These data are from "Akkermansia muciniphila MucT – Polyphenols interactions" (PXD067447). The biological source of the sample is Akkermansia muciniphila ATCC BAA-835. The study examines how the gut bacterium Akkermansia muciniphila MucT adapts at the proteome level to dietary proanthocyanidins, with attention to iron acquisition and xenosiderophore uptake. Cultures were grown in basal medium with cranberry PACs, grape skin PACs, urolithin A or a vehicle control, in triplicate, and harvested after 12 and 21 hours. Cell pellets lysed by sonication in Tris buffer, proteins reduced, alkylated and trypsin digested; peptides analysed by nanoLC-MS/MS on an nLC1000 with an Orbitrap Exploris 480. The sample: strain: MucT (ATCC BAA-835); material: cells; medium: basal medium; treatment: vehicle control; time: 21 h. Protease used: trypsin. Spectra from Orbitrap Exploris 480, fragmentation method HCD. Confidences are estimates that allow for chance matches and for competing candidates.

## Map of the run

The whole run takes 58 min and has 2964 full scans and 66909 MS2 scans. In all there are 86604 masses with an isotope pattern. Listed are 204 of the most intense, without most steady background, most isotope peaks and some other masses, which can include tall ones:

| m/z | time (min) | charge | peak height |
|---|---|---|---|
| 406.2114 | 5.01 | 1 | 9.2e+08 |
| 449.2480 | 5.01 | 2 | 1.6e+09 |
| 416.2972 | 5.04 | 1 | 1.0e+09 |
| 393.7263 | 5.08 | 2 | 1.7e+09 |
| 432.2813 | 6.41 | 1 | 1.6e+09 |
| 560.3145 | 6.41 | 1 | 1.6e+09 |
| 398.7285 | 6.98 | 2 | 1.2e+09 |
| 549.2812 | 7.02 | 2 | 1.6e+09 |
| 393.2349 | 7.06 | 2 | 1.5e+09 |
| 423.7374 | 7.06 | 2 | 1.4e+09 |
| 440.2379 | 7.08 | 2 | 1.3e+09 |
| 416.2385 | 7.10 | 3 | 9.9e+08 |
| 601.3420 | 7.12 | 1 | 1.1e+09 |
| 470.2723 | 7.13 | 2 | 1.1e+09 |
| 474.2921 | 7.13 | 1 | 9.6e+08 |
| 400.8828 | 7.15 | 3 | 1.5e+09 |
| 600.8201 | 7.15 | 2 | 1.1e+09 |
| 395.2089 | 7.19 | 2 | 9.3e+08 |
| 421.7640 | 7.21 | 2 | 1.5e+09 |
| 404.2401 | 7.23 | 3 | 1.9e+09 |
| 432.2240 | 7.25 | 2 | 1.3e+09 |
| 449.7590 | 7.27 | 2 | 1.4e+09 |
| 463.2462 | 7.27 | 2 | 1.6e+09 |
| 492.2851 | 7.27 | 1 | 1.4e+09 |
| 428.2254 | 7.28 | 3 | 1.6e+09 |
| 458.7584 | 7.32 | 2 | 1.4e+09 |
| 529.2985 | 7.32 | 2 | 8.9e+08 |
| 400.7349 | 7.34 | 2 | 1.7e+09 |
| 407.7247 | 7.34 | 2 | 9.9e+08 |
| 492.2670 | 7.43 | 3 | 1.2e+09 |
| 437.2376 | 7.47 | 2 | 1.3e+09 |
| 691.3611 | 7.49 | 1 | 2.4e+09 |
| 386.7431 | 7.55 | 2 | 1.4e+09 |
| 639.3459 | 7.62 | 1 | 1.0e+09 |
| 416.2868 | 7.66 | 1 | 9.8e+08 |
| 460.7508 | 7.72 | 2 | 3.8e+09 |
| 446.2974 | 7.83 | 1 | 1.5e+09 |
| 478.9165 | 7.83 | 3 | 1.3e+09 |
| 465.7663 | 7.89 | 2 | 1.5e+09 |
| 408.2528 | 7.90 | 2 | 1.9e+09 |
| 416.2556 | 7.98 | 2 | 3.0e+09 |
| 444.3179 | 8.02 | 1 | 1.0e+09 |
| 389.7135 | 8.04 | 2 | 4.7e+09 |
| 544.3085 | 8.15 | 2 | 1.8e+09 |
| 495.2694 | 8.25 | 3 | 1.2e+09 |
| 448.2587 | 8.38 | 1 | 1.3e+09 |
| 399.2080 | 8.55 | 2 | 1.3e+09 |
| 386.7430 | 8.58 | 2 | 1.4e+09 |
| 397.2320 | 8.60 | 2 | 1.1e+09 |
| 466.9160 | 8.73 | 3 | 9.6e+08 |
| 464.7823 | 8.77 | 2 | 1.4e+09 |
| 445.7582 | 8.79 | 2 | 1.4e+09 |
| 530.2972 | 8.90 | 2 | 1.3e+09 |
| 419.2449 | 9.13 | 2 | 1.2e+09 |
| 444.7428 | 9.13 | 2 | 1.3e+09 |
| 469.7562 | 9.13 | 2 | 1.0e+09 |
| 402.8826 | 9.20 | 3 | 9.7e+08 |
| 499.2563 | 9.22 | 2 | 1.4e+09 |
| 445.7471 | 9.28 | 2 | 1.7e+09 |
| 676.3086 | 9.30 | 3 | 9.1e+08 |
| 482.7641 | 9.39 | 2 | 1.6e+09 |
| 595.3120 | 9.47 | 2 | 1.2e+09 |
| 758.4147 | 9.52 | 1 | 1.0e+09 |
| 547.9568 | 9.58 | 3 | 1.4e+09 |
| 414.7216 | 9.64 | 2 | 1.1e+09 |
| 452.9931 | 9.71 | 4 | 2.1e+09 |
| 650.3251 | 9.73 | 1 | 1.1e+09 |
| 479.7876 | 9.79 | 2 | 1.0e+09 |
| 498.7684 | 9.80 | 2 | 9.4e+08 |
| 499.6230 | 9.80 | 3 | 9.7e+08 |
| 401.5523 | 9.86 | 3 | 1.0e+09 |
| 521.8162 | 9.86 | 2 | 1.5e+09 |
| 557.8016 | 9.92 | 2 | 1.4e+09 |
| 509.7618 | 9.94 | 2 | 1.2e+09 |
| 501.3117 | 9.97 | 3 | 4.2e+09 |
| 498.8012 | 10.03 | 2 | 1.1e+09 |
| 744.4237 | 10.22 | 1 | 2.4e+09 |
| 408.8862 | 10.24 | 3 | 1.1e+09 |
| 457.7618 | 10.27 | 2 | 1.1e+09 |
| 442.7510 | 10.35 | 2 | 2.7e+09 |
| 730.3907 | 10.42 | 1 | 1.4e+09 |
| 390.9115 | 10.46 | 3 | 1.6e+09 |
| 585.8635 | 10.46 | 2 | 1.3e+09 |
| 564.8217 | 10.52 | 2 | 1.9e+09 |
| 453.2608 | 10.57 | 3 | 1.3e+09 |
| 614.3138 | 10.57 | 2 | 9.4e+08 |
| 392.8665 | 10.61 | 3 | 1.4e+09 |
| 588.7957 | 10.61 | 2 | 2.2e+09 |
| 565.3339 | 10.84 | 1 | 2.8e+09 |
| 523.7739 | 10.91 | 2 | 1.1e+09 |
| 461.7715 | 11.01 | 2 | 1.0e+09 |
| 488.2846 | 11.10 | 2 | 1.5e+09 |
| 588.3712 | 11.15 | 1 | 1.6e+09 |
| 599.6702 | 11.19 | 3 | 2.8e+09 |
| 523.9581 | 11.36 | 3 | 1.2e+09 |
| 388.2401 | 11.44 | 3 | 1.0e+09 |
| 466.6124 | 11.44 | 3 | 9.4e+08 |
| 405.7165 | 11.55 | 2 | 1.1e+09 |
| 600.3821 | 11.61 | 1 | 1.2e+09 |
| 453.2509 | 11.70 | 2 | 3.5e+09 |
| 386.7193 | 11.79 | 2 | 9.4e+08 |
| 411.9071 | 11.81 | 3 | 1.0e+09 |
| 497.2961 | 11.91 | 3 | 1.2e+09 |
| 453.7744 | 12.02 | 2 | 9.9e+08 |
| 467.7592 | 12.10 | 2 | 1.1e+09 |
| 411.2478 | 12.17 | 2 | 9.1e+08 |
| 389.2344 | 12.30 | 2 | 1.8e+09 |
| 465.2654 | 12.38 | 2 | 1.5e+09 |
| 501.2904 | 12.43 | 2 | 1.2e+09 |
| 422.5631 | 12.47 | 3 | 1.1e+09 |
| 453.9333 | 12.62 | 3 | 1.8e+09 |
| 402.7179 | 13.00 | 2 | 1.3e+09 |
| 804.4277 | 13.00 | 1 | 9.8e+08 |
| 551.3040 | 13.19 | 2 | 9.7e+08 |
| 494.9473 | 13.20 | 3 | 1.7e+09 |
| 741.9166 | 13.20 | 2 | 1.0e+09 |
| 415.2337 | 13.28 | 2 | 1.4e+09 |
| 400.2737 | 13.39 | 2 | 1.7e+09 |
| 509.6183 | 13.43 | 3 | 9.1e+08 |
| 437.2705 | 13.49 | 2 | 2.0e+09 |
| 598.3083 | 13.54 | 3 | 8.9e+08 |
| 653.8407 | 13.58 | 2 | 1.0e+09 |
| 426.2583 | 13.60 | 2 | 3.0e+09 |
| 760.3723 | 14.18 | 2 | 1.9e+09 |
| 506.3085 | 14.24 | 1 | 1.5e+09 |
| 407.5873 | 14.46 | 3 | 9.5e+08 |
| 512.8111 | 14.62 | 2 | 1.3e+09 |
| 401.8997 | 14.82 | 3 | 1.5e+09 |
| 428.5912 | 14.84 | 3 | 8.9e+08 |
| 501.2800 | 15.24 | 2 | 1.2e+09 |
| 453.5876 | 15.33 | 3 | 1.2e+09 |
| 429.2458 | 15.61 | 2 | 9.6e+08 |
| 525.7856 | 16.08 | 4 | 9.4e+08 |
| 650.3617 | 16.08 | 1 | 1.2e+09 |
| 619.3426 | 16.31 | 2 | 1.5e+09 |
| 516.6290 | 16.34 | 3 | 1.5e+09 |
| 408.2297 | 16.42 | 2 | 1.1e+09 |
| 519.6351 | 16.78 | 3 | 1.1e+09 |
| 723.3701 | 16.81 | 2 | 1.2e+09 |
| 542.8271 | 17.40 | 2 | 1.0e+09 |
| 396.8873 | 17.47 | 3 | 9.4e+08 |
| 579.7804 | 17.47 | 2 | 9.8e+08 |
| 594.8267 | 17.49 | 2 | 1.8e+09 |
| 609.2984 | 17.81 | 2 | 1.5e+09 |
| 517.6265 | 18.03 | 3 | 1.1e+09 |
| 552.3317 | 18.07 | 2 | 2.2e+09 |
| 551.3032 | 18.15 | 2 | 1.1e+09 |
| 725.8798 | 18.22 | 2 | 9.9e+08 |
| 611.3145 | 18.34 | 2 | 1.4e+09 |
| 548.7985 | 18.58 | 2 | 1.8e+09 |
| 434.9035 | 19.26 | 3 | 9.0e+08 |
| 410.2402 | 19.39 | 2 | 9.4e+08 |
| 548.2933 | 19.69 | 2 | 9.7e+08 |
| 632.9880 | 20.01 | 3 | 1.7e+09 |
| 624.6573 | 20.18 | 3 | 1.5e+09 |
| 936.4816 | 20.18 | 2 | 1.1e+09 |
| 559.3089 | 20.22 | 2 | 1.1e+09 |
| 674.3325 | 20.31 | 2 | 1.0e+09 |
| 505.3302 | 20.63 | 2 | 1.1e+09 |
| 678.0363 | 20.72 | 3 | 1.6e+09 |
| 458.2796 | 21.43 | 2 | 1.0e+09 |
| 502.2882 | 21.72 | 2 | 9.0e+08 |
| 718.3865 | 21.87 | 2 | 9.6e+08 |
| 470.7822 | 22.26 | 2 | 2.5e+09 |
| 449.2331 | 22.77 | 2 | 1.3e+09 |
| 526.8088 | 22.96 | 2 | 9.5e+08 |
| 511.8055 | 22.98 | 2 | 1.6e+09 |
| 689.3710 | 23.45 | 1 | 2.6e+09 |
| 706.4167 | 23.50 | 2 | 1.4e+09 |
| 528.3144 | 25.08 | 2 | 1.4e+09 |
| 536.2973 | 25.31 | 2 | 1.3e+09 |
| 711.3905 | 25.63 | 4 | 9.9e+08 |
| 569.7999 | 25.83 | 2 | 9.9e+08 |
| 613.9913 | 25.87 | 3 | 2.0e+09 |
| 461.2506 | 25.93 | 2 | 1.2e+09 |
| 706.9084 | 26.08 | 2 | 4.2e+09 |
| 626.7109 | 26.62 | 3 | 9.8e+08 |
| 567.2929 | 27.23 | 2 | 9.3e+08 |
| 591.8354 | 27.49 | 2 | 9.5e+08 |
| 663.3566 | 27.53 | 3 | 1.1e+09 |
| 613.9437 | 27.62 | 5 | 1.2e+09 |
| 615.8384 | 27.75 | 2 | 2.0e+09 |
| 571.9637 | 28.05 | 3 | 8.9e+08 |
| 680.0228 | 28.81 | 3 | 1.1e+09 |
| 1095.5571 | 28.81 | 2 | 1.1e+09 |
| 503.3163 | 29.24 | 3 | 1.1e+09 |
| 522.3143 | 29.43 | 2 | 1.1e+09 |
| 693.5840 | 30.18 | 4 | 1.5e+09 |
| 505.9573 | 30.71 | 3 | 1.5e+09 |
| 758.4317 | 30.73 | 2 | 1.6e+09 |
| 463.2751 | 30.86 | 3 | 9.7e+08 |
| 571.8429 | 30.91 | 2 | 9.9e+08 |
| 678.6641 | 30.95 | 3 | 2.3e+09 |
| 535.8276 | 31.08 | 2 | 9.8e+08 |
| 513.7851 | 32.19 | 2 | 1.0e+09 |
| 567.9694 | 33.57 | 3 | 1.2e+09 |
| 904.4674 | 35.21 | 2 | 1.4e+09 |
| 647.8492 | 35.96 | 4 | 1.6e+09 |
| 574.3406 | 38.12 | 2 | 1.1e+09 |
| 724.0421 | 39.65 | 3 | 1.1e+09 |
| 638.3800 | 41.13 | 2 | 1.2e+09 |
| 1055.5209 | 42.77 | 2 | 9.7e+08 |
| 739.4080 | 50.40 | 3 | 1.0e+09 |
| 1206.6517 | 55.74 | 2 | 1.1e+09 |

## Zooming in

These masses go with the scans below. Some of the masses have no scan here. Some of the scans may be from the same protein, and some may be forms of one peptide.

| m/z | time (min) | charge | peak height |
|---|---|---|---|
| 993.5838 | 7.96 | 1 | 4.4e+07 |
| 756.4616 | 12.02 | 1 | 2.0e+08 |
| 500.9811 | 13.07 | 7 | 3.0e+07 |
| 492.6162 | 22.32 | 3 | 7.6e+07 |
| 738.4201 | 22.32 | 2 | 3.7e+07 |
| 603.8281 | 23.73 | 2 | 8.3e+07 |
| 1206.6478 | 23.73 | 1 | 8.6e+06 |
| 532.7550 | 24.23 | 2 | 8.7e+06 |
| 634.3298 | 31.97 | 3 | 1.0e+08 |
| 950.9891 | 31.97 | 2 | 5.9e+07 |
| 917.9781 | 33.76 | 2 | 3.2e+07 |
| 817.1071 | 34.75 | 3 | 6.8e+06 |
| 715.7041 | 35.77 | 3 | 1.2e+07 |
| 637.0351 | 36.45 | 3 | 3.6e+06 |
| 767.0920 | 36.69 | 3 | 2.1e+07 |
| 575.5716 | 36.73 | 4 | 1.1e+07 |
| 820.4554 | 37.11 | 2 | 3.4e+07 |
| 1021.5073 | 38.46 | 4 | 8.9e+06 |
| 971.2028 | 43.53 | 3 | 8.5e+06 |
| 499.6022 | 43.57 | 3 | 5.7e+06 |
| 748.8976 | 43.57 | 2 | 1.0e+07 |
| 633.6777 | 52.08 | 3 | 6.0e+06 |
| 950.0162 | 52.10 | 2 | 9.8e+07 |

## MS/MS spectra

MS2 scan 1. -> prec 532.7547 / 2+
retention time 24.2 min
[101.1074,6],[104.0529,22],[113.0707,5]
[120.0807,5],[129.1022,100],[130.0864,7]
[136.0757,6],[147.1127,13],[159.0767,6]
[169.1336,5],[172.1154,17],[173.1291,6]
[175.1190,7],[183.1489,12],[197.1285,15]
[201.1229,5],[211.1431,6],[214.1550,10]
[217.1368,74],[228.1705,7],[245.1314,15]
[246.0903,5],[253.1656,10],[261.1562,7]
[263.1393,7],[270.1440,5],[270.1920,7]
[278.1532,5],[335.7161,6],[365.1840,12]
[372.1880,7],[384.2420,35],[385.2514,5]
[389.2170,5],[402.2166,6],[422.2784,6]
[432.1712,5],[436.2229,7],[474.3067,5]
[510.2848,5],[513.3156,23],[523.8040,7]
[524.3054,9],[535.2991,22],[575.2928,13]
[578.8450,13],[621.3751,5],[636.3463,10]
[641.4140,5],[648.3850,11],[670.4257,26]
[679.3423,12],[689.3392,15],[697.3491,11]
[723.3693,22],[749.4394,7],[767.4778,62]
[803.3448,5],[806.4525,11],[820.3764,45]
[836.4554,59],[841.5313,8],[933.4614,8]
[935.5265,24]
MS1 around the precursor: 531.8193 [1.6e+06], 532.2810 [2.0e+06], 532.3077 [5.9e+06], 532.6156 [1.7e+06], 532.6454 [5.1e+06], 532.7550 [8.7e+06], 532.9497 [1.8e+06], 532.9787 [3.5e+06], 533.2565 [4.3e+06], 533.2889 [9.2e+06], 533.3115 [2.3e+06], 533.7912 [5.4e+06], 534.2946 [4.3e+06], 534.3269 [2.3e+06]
Peak labels:
- y1-H2O, 129.1022
- a2, 217.1368
- y6, 820.3764
- immonium M, 104.0529
- y5, 689.3392
- b2, 245.1314
- y4, 575.2928
- y1, 147.1127
- y7, 933.4614
- y1-NH3, 130.0864
- y3-NH3, 372.1880
- y2, 261.1562
- immonium K, 101.1074
- y3, 389.2170
- y6-NH3, 803.3448
- internal-MNW, 432.1712
ID: MIMNWQNK [confident]

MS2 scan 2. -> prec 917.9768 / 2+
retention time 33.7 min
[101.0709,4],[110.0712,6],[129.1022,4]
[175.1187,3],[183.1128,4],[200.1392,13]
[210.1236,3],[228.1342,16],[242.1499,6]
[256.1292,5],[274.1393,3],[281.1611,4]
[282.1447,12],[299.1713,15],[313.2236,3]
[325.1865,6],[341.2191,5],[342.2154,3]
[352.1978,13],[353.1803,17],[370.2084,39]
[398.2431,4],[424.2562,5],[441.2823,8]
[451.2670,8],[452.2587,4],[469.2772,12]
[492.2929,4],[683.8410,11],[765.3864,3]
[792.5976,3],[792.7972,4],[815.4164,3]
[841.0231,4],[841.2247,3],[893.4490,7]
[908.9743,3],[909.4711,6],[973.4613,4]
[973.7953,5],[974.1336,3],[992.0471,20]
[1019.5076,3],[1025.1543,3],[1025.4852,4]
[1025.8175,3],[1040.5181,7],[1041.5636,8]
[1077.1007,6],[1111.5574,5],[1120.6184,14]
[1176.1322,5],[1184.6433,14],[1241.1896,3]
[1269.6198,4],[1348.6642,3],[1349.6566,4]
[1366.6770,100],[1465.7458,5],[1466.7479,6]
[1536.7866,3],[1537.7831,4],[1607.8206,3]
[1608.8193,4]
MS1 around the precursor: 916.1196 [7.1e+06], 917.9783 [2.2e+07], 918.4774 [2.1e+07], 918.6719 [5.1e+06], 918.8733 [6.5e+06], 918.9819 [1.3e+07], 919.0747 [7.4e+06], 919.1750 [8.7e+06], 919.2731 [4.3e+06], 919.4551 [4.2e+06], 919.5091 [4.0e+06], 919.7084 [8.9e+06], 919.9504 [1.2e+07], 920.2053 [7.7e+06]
Peak labels:
- y14, 1366.6770
- b4, 370.2084
- b4-NH3, 353.1803
- b2, 228.1342
- b3, 299.1713
- b4-H2O, 352.1978
- a2, 200.1392
- b5, 469.2772
- b3-NH3, 282.1447
- y14++, 683.8410
- a5, 441.2823
- b5-H2O, 451.2670
- y9, 893.4490
- y10, 1040.5181
- internal-VAA, 242.1499
- p-NH3++, 909.4711
- internal-AVPG, 325.1865
- y15 isotope, 1466.7479
- y15, 1465.7458
- y11, 1111.5574
- internal-PGT, 256.1292
- internal-VAAV, 341.2191
- y4, 492.2929
- a1, 101.0709
- b3-H2O, 281.1611
- y17 isotope, 1608.8193
- y14-NH3, 1349.6566
- y13, 1269.6198
- y16 isotope, 1537.7831
- y17, 1607.8206
- p-H2O++, 908.9743
- y7, 765.3864
- y16, 1536.7866
- y1, 175.1187
- y14-H2O, 1348.6642
- b2-H2O, 210.1236
- a4, 342.2154
ID: QVAAVPGTAFGASGEGFLR [confident]

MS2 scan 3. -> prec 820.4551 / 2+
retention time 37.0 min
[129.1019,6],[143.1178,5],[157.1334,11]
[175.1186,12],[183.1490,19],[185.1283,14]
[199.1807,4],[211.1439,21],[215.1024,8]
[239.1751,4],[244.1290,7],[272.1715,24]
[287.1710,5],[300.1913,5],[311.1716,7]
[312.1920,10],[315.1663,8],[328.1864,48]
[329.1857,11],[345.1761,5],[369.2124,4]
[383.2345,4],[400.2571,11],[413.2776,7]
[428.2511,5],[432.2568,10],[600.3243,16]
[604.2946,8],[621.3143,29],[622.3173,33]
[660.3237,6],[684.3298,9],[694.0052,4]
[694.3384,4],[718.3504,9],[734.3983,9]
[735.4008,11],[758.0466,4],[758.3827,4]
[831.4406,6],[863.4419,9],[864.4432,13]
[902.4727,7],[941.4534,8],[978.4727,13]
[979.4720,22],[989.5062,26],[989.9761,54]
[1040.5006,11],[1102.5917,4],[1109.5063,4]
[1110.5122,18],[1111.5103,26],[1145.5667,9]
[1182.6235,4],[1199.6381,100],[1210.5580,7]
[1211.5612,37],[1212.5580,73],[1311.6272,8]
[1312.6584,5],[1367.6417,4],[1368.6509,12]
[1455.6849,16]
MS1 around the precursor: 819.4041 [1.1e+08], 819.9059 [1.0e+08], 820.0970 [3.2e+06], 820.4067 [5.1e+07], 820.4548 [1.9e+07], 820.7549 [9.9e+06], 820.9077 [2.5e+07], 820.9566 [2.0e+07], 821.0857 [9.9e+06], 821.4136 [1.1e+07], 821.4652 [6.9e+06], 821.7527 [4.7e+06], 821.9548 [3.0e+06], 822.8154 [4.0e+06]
Peak labels:
- y12, 1199.6381
- b3, 328.1864
- y10, 989.5062
- y12++, 600.3243
- y1, 175.1186
- y4, 432.2568
- y7, 718.3504
- y6, 604.2946
- b2, 215.1024
- y9, 902.4727
- y8, 831.4406
- a3, 300.1913
- y11, 1102.5917
- internal-PISA, 369.2124
- y12-NH3, 1182.6235
ID: VDIIPISALNGDGISR [confident]
Probable co-eluting peptide: LASGVTMDELPYWR (2+, m/z 819.40): b2 185.1283, b5 428.2511, y4 621.3143, y5 734.3983, y6 863.4419, y7 978.4727, y8 1109.5063, y9 1210.5580

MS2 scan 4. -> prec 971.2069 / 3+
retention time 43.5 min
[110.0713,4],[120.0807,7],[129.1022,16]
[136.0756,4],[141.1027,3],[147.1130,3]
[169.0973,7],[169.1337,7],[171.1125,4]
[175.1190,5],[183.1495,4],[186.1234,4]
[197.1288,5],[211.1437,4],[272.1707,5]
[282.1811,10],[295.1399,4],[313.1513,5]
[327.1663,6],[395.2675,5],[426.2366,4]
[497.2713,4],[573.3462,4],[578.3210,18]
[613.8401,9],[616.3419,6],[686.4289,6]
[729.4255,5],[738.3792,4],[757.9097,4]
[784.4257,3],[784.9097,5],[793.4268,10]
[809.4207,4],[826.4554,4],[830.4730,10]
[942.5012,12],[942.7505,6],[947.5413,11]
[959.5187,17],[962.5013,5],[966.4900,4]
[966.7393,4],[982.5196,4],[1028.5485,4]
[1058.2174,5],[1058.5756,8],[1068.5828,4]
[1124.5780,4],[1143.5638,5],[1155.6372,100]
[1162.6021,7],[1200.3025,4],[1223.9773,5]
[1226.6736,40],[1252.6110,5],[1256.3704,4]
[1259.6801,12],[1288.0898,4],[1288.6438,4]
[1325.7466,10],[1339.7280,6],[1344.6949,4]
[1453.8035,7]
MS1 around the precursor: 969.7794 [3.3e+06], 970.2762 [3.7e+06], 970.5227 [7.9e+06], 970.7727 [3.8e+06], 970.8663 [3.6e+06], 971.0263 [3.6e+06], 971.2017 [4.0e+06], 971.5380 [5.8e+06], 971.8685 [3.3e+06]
Peak labels:
- y10, 1155.6372
- y11, 1226.6736
- y10++, 578.3210
- y8, 959.5187
- y8-NH3, 942.5012
- b11, 1259.6801
- b8, 947.5413
- y12, 1325.7466
- b15++, 793.4268
- y7, 830.4730
- y11++, 613.8401
- y9, 1058.5756
- immonium F, 120.0807
- y14, 1453.8035
- internal-PV-CO, 169.1337
- internal-AP, 169.0973
- y5, 616.3419
- b6, 686.4289
- internal-PTGA, 327.1663
- internal-PTN, 313.1513
- b15-NH3++, 784.9097
- y1, 175.1190
- y6, 729.4255
- internal-PV, 197.1288
- b5, 573.3462
- internal-PTGAV, 426.2366
- internal-PTGAVA, 497.2713
- internal-AV, 171.1125
- y19++, 982.5196
- internal-PTN-H2O, 295.1399
- b14++, 757.9097
- y16++, 826.4554
- b15-H2O++, 784.4257
- internal-AP-CO, 141.1027
ID: TKVLMLNFPTNPTGAVAPVETLQEIAR selected as M+1 [fairly confident]

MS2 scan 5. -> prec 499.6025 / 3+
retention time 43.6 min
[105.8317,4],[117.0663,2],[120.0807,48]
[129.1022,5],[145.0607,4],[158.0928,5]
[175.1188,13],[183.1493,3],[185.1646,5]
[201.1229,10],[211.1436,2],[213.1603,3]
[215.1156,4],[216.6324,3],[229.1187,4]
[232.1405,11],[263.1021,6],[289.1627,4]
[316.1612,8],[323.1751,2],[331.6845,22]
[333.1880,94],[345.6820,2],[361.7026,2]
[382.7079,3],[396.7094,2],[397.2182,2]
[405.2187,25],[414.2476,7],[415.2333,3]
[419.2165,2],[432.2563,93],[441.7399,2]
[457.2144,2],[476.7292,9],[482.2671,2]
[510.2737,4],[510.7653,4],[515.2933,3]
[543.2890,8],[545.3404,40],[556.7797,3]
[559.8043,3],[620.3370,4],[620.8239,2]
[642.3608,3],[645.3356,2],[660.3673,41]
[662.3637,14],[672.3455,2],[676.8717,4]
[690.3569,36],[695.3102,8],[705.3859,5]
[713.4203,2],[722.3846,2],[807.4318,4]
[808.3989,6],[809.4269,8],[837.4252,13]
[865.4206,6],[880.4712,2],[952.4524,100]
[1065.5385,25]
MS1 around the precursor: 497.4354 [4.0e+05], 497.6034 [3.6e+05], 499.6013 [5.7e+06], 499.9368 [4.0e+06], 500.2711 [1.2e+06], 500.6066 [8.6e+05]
Peak labels:
- b8, 952.4524
- y3, 333.1880
- y4, 432.2563
- immonium F, 120.0807
- y6, 660.3673
- y5, 545.3404
- b6, 690.3569
- b9, 1065.5385
- a6, 662.3637
- y1, 175.1188
- b7, 837.4252
- y2, 232.1405
- internal-VT, 201.1229
- b8++, 476.7292
- b5, 543.2890
- a7, 809.4269
- y3-NH3, 316.1612
- b4, 414.2476
- internal-FD, 263.1021
- y1-NH3, 158.0928
- internal-LV-CO, 185.1646
- y12++, 705.3859
- y2-NH3, 215.1156
- y11++, 676.8717
- internal-DL, 229.1187
- y7, 807.4318
- b2, 145.0607
- y6-H2O, 642.3608
- y4++, 216.6324
- y4-NH3, 415.2333
- internal-LV, 213.1603
- a5, 515.2933
- b6-H2O, 672.3455
- b6++, 345.6820
- b4-NH3, 397.2182
- b7++, 419.2165
- a2, 117.0663
ID: SGIREFFDLVTGR [confident]

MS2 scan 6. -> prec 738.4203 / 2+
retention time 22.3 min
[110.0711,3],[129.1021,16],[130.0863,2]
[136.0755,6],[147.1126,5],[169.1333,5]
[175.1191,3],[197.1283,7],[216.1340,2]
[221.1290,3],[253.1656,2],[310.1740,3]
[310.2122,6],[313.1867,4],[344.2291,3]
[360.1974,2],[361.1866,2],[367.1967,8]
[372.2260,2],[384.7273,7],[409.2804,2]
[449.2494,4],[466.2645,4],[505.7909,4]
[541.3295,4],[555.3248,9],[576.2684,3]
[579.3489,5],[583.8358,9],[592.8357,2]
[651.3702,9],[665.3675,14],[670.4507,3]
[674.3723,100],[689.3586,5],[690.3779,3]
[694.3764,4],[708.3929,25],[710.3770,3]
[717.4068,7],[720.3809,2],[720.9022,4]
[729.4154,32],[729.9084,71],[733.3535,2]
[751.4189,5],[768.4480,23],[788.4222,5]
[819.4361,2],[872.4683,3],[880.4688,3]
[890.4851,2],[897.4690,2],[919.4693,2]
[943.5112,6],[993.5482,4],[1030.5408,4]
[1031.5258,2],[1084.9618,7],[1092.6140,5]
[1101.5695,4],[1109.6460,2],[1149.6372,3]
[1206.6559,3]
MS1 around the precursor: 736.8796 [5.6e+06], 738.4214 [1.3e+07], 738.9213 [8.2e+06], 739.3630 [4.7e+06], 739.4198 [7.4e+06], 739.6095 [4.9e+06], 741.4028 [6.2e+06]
Peak labels:
- p-NH3++, 729.9084
- p-H2O++, 729.4154
- y6, 708.3929
- b6, 768.4480
- y1-H2O, 129.1021
- b11++, 665.3675
- b9++, 555.3248
- b10++, 583.8358
- y3, 367.1967
- b6++, 384.7273
- immonium Y, 136.0755
- b6-NH3, 751.4189
- y9, 1092.6140
- y5, 579.3489
- y1, 147.1126
- b8++, 505.7909
- b8-NH3, 993.5482
- b7++, 449.2494
- y4, 466.2645
- b10-NH3, 1149.6372
- y10, 1206.6559
- y6-H2O, 690.3779
- b7-NH3, 880.4688
- y2, 310.1740
- b2-NH3, 253.1656
- y8-NH3, 919.4693
- y1-NH3, 130.0863
- b9, 1109.6460
ID: LRNRLDELVGYK [confident]

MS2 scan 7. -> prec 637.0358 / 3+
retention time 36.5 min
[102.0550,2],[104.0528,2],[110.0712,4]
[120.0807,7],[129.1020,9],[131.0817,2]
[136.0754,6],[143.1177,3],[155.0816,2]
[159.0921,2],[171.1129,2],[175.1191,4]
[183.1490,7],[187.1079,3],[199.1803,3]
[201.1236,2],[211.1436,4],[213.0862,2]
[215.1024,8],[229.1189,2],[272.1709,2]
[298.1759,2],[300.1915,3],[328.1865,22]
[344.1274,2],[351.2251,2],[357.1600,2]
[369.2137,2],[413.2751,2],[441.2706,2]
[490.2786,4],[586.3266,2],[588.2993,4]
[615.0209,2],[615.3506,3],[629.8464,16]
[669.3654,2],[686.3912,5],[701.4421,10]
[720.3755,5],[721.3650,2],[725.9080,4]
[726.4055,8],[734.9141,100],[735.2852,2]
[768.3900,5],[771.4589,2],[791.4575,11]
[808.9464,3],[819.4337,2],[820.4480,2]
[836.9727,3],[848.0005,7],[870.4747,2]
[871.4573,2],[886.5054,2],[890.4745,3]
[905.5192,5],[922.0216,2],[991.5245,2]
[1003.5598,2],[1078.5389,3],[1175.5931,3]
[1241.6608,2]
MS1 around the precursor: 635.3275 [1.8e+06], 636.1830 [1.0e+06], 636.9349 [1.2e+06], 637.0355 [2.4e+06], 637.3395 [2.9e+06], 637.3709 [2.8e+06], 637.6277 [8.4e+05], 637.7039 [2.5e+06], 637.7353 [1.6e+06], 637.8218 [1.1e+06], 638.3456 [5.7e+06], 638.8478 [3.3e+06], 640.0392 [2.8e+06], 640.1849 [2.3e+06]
Relative to scan 3, the neutral mass is about 269.19 Da heavier. The peaks in common include scan 3's b2, b3 and y1. Moved by the same mass, divided by the ion's charge: that scan's y4 to 701.4421 (y6 here), y12++ to 734.9141 (y14++ here).
Peak labels:
- y14++, 734.9141
- b3, 328.1865
- y12++, 629.8464
- y15++, 791.4575
- y6, 701.4421
- b2, 215.1024
- y14-NH3++, 726.4055
- internal-IP-CO, 183.1490
- y16++, 848.0005
- y13++, 686.3912
- y17++, 905.5192
- y1, 175.1191
- y14-H2O++, 725.9080
- internal-IP, 211.1436
- internal-GI-CO, 143.1177
- a3, 300.1915
- a2, 187.1079
- y6++, 351.2251
- internal-GI, 171.1129
- internal-PIS, 298.1759
- internal-IS, 201.1236
- y11++, 586.3266
- a4, 413.2751
- y12-NH3, 1241.6608
- b4, 441.2706
- internal-DI, 229.1189
- internal-PISA, 369.2137
ID: VDIIPISALNGDGISRLR [confident]

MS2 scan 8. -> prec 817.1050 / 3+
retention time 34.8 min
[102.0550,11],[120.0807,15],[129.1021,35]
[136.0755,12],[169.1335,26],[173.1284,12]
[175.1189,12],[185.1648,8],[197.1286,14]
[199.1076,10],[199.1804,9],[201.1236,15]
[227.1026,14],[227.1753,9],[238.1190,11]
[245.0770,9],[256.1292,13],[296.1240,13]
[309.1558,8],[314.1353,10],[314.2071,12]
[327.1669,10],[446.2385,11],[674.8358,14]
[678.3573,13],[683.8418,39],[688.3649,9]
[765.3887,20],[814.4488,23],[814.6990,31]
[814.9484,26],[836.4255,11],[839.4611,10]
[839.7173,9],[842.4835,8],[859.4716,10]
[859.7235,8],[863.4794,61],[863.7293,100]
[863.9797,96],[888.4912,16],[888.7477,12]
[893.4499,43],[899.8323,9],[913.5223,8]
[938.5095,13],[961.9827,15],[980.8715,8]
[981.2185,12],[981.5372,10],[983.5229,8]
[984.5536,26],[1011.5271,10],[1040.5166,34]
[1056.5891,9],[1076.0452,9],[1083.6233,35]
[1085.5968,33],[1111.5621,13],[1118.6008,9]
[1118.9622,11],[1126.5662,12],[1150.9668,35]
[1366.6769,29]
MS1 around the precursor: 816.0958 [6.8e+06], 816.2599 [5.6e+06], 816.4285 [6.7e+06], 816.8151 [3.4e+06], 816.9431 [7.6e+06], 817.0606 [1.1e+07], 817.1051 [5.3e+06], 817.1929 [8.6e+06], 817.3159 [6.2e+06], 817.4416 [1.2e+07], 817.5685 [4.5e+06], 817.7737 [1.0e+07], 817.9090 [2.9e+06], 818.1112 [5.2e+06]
Against scan 2, the neutral mass is about 614.35 Da heavier. Recurring here: that scan's y1, y7, y9, y10, y11, y14 and y14++. Moved by the same mass: that scan's b2 to 842.4835 (b7 here), b3 to 913.5223 (b8 here), b4 to 984.5536 (b9 here), b5 to 1083.6233 (b10 here).
Peak labels:
- y9, 893.4499
- y14++, 683.8418
- b10, 1083.6233
- y10, 1040.5166
- y14, 1366.6769
- b9, 984.5536
- y7, 765.3887
- immonium F, 120.0807
- y14-H2O++, 674.8358
- internal-PGT, 256.1292
- y6, 678.3573
- y11, 1111.5621
- y1, 175.1189
- y8, 836.4255
- internal-PGT-H2O, 238.1190
- immonium E, 102.0550
- internal-PGTA, 327.1669
- a2, 199.1804
- b2, 227.1753
- b7, 842.4835
- b8, 913.5223
ID: LLMEKQVAAVPGTAFGASGEGFLR [confident]

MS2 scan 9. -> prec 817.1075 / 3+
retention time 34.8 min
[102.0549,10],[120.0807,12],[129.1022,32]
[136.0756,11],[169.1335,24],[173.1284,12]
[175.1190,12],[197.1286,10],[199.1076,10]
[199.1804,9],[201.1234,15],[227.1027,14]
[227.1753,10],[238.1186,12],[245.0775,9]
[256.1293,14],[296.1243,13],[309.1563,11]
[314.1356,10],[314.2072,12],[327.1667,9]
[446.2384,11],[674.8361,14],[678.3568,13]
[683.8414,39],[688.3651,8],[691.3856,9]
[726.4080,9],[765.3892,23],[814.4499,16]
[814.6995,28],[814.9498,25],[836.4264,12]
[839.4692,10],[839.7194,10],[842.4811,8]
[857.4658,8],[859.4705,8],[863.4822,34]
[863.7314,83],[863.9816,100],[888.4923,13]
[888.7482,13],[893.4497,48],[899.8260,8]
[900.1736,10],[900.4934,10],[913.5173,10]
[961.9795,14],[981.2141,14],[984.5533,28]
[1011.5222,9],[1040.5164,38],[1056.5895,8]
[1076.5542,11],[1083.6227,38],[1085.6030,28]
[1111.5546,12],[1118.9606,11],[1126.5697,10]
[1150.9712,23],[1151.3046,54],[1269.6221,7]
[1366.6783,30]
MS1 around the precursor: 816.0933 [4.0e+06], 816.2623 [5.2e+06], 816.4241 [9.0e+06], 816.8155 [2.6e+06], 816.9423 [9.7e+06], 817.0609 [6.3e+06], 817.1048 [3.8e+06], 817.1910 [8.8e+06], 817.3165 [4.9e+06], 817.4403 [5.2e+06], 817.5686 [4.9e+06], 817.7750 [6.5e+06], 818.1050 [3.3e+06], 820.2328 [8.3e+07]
Same precursor as scan 8 and at about the same time. The peaks in common include that scan's y6, y7, y8, y9, y10, y11, y14 and y14++.
Peak labels:
- y9, 893.4497
- y14++, 683.8414
- y10, 1040.5164
- b10, 1083.6227
- y14, 1366.6783
- b9, 984.5533
- y7, 765.3892
- internal-PGT, 256.1293
- y14-H2O++, 674.8361
- y6, 678.3568
- internal-PGT-H2O, 238.1186
- y8, 836.4264
- y1, 175.1190
- y11, 1111.5546
- immonium F, 120.0807
- b2, 227.1753
- immonium E, 102.0549
- b8, 913.5173
- internal-PGTA, 327.1667
- a2, 199.1804
- b7, 842.4811
- y13, 1269.6221
ID: LLMEKQVAAVPGTAFGASGEGFLR [fairly confident]

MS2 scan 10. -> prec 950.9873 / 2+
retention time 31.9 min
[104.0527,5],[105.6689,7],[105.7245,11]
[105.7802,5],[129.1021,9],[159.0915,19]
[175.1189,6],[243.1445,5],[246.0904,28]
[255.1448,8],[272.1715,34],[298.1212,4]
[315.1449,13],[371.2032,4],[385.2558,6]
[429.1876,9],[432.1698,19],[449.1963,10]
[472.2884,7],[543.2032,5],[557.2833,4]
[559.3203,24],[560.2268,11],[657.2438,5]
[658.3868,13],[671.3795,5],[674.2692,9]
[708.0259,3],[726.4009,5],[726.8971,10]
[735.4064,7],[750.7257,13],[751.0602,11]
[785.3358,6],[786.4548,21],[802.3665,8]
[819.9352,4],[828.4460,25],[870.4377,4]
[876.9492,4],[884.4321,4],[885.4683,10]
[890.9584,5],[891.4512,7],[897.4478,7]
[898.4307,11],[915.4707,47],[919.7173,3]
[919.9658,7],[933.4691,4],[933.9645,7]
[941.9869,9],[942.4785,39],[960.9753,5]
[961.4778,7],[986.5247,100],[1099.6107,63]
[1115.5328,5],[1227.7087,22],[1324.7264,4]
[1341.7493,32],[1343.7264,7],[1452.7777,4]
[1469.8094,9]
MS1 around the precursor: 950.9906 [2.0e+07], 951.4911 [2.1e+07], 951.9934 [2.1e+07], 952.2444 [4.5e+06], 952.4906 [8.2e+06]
Peak labels:
- y9, 986.5247
- y10, 1099.6107
- p-NH3++, 942.4785
- y2, 272.1715
- y12, 1341.7493
- b2, 246.0904
- y14++, 828.4460
- y5, 559.3203
- y11, 1227.7087
- b3, 432.1698
- immonium W, 159.0915
- y6, 658.3868
- internal-WQ, 315.1449
- b4, 560.2268
- b7-NH3, 898.4307
- y15++, 885.4683
- y13-NH3++, 726.8971
- b5, 674.2692
- internal-NWQ, 429.1876
- y13, 1469.8094
- p-H2O++, 941.9869
- y2-NH3, 255.1448
- b6, 802.3665
- y4, 472.2884
- y13++, 735.4064
- b7-H2O, 897.4478
- b6-NH3, 785.3358
- y1, 175.1189
- y3, 385.2558
- b5-NH3, 657.2438
- immonium M, 104.0527
- internal-NK, 243.1445
- b9, 1115.5328
- y13-H2O++, 726.4009
- b4-NH3, 543.2032
- y12++, 671.3795
- y15-NH3++, 876.9492
- y14-NH3++, 819.9352
- internal-WQNK, 557.2833
- y12-NH3, 1324.7264
- internal-QNK, 371.2032
- y13-NH3, 1452.7777
ID: MNWQNKIAEQVSSIPR [confident]

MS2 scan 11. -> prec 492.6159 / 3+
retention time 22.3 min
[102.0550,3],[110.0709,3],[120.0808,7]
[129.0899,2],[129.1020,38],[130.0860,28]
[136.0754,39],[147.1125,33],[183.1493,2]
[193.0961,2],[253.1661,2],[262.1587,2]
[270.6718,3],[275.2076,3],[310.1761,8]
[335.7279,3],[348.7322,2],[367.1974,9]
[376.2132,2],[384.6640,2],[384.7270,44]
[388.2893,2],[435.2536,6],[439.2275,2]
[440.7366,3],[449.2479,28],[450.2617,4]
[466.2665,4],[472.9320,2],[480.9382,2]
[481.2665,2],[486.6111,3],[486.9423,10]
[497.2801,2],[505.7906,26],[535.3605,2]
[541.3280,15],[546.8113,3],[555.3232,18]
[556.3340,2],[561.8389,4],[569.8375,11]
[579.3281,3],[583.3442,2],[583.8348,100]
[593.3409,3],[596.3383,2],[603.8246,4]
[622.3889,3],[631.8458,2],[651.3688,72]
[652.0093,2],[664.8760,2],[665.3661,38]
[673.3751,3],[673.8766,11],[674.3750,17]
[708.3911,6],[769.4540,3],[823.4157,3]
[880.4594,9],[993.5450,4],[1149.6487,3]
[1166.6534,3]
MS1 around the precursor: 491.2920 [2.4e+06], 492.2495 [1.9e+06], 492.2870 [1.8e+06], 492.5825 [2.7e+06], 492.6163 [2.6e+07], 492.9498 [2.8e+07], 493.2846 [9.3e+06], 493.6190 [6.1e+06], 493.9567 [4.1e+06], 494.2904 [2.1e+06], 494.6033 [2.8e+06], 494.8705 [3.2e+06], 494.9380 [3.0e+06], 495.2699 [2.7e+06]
Same neutral mass as scan 6, at another charge and at about the same time. The peaks in common include that scan's b9++, b10++, b11++, y1, y2, y3, y4 and y6.
Peak labels:
- b10++, 583.8348
- b6++, 384.7270
- immonium Y, 136.0754
- b11++, 665.3661
- y1-H2O, 129.1020
- y1, 147.1125
- b7++, 449.2479
- y1-NH3, 130.0860
- b8++, 505.7906
- b9++, 555.3232
- p-NH3+++, 486.9423
- y3, 367.1974
- b7-NH3, 880.4594
- y2, 310.1761
- y6, 708.3911
- y10++, 603.8246
- b8-NH3, 993.5450
- y4, 466.2665
- b7-NH3++, 440.7366
- p-H2O+++, 486.6111
- b10, 1166.6534
- immonium E, 102.0550
- b4++, 270.6718
- y7, 823.4157
- y9++, 546.8113
- b2-NH3, 253.1661
- b4-NH3++, 262.1587
- b6-NH3++, 376.2132
- b8-NH3++, 497.2801
ID: LRNRLDELVGYK [confident]

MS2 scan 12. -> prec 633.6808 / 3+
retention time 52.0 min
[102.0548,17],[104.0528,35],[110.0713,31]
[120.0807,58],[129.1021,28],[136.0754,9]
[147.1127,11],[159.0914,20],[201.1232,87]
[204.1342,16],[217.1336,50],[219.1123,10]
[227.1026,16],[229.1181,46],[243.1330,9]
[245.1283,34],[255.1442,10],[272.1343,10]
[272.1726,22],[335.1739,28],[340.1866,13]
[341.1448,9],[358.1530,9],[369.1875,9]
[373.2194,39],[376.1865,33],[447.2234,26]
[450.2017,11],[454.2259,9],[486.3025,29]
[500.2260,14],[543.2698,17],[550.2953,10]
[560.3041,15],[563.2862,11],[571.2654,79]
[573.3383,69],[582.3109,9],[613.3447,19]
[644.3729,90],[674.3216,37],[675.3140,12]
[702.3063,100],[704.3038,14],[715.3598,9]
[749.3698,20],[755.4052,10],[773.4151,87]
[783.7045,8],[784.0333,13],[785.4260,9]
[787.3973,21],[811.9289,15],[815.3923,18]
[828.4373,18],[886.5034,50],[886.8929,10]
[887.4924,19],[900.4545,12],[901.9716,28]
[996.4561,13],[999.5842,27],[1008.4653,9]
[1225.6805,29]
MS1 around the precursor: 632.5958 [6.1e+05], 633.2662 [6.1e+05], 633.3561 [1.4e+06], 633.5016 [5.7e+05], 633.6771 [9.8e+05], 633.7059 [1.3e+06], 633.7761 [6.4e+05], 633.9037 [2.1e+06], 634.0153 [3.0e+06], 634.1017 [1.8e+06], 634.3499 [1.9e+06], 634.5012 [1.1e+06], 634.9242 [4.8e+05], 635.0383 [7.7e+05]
Peak labels:
- y6, 644.3729
- a2, 201.1232
- y7, 773.4151
- y5, 573.3383
- immonium F, 120.0807
- y8, 886.5034
- b2, 229.1181
- y3, 373.2194
- b3, 376.1865
- y11, 1225.6805
- y4, 486.3025
- y9, 999.5842
- b4, 447.2234
- y2, 272.1726
- y11++, 613.3447
- immonium E, 102.0548
- internal-PE, 227.1026
- b5, 560.3041
- internal-PEL, 340.1866
- b8, 900.4545
- y2-NH3, 255.1442
- y7-H2O, 755.4052
- internal-FA, 219.1123
- internal-EL, 243.1330
- internal-NPE, 341.1448
- internal-PELLE, 582.3109
ID: DLFALNPELLEASITPR [confident]
Probable co-eluting peptide: RDPMAMLPFIGYHVGDYWQHWLDMGK (5+, m/z 633.50): y1 147.1127, y2 204.1342, b2 272.1343, y3 335.1739, b3 369.1875, y4 450.2017, b4 500.2260, y5 563.2862, b5 571.2654, b6 702.3063, y6 749.3698, b7 815.3923

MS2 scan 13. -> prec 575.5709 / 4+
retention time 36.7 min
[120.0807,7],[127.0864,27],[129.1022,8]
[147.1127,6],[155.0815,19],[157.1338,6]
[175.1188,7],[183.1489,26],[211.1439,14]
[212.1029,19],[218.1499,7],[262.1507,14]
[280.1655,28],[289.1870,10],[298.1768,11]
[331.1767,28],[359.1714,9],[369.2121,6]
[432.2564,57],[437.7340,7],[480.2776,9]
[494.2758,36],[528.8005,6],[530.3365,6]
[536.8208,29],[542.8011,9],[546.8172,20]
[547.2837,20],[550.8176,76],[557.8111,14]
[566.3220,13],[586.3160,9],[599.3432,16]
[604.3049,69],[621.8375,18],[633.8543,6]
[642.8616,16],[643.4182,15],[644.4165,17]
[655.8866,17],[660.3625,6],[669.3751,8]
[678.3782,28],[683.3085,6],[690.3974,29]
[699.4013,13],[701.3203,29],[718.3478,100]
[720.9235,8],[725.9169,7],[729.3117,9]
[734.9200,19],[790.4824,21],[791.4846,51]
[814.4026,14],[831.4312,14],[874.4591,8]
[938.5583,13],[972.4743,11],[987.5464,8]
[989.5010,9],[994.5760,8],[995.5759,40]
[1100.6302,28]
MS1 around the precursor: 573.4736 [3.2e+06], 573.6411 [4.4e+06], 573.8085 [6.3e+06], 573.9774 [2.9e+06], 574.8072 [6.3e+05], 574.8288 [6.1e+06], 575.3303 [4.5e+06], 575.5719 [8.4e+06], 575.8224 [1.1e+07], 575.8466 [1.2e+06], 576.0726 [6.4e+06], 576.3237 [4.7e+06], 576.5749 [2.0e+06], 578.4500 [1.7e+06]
Compared with scan 3, this peptide measures about 659.36 Da heavier. Recurring here: scan 3's y1, y4, y6, y7, y8 and y10. Moved by the same mass: that scan's b2 to 874.4591 (b7 here), b3 to 987.5464 (b8 here).
Peak labels:
- y7, 718.3478
- b9++, 550.8176
- y6, 604.3049
- y4, 432.2564
- b8++, 494.2758
- y7-NH3, 701.3203
- b12-H2O++, 690.3974
- b9, 1100.6302
- internal-PIS-H2O, 280.1655
- internal-IP-CO, 183.1489
- y5, 547.2837
- b13++, 734.9200
- b11++, 655.8866
- b10++, 599.3432
- internal-IP, 211.1439
- y2, 262.1507
- y8, 831.4312
- y8-NH3, 814.4026
- b12++, 699.4013
- internal-PIS, 298.1768
- y10-NH3, 972.4743
- y10, 989.5010
- b8, 987.5464
- b7, 874.4591
- immonium F, 120.0807
- y1, 175.1188
- b13-H2O++, 725.9169
- b7++, 437.7340
- b5, 660.3625
- internal-PISA, 369.2121
ID: MRFPKVDIIPISALNGDGISR [confident]
Probable co-eluting peptide: GPGFFLQIAAK (2+, m/z 574.83): y1 147.1127, b2 155.0815, b3 212.1029, y2 218.1499, y3 289.1870, b4 359.1714, y6 643.4182, y7 790.4824, y9 994.5760

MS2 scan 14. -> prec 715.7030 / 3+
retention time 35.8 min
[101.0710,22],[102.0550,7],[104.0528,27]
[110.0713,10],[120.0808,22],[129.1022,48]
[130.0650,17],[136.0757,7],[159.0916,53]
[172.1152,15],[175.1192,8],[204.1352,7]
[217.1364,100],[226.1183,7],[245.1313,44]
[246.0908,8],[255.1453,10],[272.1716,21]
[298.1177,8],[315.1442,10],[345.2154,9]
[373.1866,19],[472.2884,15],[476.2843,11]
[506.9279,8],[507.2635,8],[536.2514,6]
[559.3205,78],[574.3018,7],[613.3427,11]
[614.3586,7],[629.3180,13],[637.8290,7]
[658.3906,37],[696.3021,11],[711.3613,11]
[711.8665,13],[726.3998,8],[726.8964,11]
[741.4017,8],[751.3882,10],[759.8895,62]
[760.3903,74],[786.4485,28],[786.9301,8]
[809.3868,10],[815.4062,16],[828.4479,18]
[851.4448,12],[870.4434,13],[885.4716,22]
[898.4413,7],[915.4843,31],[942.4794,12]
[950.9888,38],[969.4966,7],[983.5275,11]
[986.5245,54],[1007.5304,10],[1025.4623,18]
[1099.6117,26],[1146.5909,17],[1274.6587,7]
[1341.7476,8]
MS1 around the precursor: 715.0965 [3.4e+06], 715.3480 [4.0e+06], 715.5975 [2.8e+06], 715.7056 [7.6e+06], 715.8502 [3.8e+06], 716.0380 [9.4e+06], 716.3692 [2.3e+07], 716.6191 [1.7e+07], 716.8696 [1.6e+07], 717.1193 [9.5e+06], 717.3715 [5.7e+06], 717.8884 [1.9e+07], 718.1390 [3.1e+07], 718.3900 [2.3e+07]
Relative to scan 10, the neutral mass is about 244.13 Da heavier. The peaks in common include scan 10's y4, y5, y6, y9, y10, y12, y14++ and y15++.
Peak labels:
- a2, 217.1364
- y5, 559.3205
- y9, 986.5245
- immonium W, 159.0916
- b2, 245.1313
- y16++, 950.9888
- y6, 658.3906
- y8, 915.4843
- y7, 786.4485
- immonium M, 104.0528
- y10, 1099.6117
- immonium Q, 101.0710
- y15++, 885.4716
- y2, 272.1716
- y14++, 828.4479
- y4, 472.2884
- y16-NH3++, 942.4794
- y13-NH3++, 726.8964
- internal-WQ, 315.1442
- y2-NH3, 255.1453
- y17++, 1007.5304
- y13-H2O++, 726.3998
- y1, 175.1192
- y12, 1341.7476
- internal-MN, 246.0908
- y11++, 614.3586
- immonium E, 102.0550
- y9-NH3, 969.4966
ID: MIMNWQNKIAEQVSSIPR [confident]
Probable co-eluting peptide: FKDSMSITDWQPFQYLEQHGSKGK (4+, m/z 715.10): y2 204.1352, y5 476.2843, y6 613.3427, b6 696.3021, y7 741.4017, b7 809.3868, y8 870.4434, y9 983.5275, b9 1025.4623, y10 1146.5909, y11 1274.6587

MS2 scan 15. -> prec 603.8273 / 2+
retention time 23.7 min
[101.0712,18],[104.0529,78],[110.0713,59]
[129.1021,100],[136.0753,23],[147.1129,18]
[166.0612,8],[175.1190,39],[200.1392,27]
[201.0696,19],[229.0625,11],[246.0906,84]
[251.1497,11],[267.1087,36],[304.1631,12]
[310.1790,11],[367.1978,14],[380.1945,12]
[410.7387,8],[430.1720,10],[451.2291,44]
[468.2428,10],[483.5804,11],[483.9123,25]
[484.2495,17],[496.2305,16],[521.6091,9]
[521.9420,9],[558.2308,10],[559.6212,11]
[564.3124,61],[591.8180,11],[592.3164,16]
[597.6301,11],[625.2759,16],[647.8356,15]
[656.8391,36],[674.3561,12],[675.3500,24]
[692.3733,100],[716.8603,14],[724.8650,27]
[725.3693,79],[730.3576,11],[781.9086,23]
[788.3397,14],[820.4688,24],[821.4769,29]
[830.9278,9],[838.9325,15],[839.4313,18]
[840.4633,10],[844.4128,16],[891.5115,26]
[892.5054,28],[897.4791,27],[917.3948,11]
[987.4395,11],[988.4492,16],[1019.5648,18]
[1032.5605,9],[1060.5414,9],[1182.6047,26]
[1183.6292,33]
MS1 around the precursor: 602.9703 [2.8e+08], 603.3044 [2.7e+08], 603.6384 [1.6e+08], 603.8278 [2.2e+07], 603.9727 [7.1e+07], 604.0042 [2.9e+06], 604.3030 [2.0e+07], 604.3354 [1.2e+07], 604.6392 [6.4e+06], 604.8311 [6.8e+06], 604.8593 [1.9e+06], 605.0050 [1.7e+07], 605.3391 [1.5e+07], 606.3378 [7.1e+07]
Relative to scan 11, the neutral mass is about 269.19 Da lighter. Shared peaks include scan 11's y1, y2 and y3. Moved by the same mass: that scan's b10 to 897.4791 (b8 here).
Peak labels:
- y1-H2O, 129.1021
- b8, 897.4791
- immonium Y, 136.0753
- y1, 147.1129
- y3, 367.1978
- y2, 310.1790
- b7, 840.4633
- b9, 1060.5414
ID: NRLDELVGYK [fairly confident]
Probable co-eluting peptide: MNIHEYQAKQLFER (3+, m/z 602.97): y1 175.1190, b2 246.0906, y2 304.1631, y3 451.2291, b4 496.2305, y4 564.3124, b5 625.2759, y5 692.3733, b6 788.3397, y6 820.4688, y7 891.5115, b8 987.4395, y8 1019.5648

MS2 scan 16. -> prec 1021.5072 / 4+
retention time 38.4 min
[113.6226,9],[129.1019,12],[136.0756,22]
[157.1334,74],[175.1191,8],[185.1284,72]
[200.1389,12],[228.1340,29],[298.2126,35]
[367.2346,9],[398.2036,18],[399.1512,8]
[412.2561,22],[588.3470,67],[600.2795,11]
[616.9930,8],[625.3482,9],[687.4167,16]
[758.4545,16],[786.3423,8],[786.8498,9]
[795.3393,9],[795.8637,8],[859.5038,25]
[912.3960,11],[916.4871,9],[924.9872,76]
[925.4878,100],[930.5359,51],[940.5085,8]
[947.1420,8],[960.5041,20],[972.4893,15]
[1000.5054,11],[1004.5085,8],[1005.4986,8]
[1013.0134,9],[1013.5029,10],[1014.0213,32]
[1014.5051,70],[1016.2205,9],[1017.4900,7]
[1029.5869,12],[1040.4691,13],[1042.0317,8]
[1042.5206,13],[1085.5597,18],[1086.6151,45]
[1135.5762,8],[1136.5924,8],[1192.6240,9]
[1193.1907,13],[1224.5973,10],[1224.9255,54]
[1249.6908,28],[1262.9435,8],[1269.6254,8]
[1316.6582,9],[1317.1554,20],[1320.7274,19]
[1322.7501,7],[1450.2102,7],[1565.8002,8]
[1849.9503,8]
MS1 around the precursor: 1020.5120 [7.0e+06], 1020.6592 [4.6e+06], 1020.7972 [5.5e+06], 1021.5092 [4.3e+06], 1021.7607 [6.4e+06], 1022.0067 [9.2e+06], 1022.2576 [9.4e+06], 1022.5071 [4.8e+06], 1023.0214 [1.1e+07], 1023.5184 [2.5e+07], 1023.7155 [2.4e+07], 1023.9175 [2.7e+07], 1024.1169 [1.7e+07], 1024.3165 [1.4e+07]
Peak labels:
- y18++ isotope, 925.4878
- y18++, 924.9872
- a2, 157.1334
- b2, 185.1284
- y5, 588.3470
- y9, 930.5359
- b3, 298.2126
- internal-LN, 228.1340
- y12, 1249.6908
- y8, 859.5038
- b4, 412.2561
- immonium Y, 136.0756
- y19++, 960.5041
- y25++ isotope, 1317.1554
- y13, 1320.7274
- y21++, 1085.5597
- internal-PSVN, 398.2036
- y6, 687.4167
- y7, 758.4545
- internal-LN-CO, 200.1389
- internal-PSVNMA, 600.2795
- y34+++, 1224.5973
- y12++, 625.3482
- y25++, 1316.6582
- internal-PGDE, 399.1512
- y18+++, 616.9930
- y1, 175.1191
- y20++, 1042.0317
- y15, 1565.8002
ID: AILNPGDEVLYHEPCYVSYAPSVNMAYGVATAVPTSKR [confident]

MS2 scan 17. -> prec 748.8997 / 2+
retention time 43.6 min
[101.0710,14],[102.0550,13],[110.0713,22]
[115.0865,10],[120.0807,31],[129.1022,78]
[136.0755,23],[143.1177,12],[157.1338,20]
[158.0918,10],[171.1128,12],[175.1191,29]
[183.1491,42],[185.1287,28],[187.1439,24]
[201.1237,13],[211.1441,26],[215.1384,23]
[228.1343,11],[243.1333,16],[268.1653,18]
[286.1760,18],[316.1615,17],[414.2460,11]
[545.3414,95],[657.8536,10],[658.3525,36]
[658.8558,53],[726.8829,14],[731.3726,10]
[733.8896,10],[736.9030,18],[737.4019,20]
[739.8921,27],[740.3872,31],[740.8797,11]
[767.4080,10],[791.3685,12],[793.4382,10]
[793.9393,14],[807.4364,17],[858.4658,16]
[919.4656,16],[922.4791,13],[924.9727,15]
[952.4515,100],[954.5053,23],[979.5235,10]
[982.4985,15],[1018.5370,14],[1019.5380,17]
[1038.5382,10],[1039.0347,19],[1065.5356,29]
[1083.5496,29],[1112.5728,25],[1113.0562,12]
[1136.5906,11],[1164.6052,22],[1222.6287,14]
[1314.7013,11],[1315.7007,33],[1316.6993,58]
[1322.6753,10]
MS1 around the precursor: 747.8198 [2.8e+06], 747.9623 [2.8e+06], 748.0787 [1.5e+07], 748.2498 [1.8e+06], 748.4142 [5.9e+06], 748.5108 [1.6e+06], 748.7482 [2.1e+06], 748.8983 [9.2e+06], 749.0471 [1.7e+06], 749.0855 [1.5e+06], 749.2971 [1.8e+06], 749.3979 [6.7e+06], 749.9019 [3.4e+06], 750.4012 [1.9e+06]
Same neutral mass as scan 5, in a different charge state and at about the same time. Shared peaks include scan 5's b4, b8, b9, y1, y5 and y7.
Peak labels:
- b8, 952.4515
- y5, 545.3414
- p-NH3++, 740.3872
- immonium F, 120.0807
- y9, 1083.5496
- y1, 175.1191
- b9, 1065.5356
- p-H2O++, 739.8921
- y8, 954.5053
- b10, 1164.6052
- y7, 807.4364
- y3-NH3, 316.1615
- y10-NH3, 1222.6287
- immonium E, 102.0550
- b4, 414.2460
- b12, 1322.6753
- y1-NH3, 158.0918
ID: SGIREFFDLVTGR [confident]

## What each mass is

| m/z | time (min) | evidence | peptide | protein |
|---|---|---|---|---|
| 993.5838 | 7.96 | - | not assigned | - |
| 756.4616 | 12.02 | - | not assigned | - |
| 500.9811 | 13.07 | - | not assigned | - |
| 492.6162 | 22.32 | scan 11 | LRNRLDELVGYK | obg |
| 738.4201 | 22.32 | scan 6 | LRNRLDELVGYK | obg |
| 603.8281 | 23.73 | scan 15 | NRLDELVGYK | obg |
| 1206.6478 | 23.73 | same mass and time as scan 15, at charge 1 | NRLDELVGYK | obg |
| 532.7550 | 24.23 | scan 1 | MIMNWQNK | Aminotransferase (B2UMN3) |
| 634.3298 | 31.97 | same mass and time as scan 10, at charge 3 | MNWQNKIAEQVSSIPR | Aminotransferase (B2UMN3) |
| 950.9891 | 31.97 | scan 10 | MNWQNKIAEQVSSIPR | Aminotransferase (B2UMN3) |
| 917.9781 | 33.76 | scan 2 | QVAAVPGTAFGASGEGFLR | Aminotransferase (B2UMN3) |
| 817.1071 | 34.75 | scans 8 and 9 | LLMEKQVAAVPGTAFGASGEGFLR | Aminotransferase (B2UMN3) |
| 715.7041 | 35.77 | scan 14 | MIMNWQNKIAEQVSSIPR | Aminotransferase (B2UMN3) |
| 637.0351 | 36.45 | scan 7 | VDIIPISALNGDGISRLR | obg |
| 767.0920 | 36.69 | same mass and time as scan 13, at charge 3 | MRFPKVDIIPISALNGDGISR | obg |
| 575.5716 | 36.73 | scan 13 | MRFPKVDIIPISALNGDGISR | obg |
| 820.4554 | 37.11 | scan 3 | VDIIPISALNGDGISR | obg |
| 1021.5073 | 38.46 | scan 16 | AILNPGDEVLYHEPCYVSYAPSVNMAYGVATAVPTSKR | Aminotransferase (B2UMN3) |
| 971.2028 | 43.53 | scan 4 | TKVLMLNFPTNPTGAVAPVETLQEIAR selected as M+1 | Aminotransferase (B2UMN3) |
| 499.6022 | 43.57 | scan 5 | SGIREFFDLVTGR | Aminotransferase (B2UMN3) |
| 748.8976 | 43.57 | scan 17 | SGIREFFDLVTGR | Aminotransferase (B2UMN3) |
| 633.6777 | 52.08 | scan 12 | DLFALNPELLEASITPR | Aminotransferase (B2UMN3) |
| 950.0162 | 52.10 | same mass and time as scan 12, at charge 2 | DLFALNPELLEASITPR | Aminotransferase (B2UMN3) |

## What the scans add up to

- Scans 1, 2, 4, 5, 8, 9, 10, 12, 14, 16 and 17: 9 peptides of Aminotransferase (Amuc_1771, B2UMN3). These scans cover residues 1-31, 112-193 and 343-366 of its 391 residues.
- Scans 3, 6, 7, 11, 13 and 15: 5 peptides of GTPase Obg (obg, B2UQ30). These scans cover residues 315-347 of its 350 residues.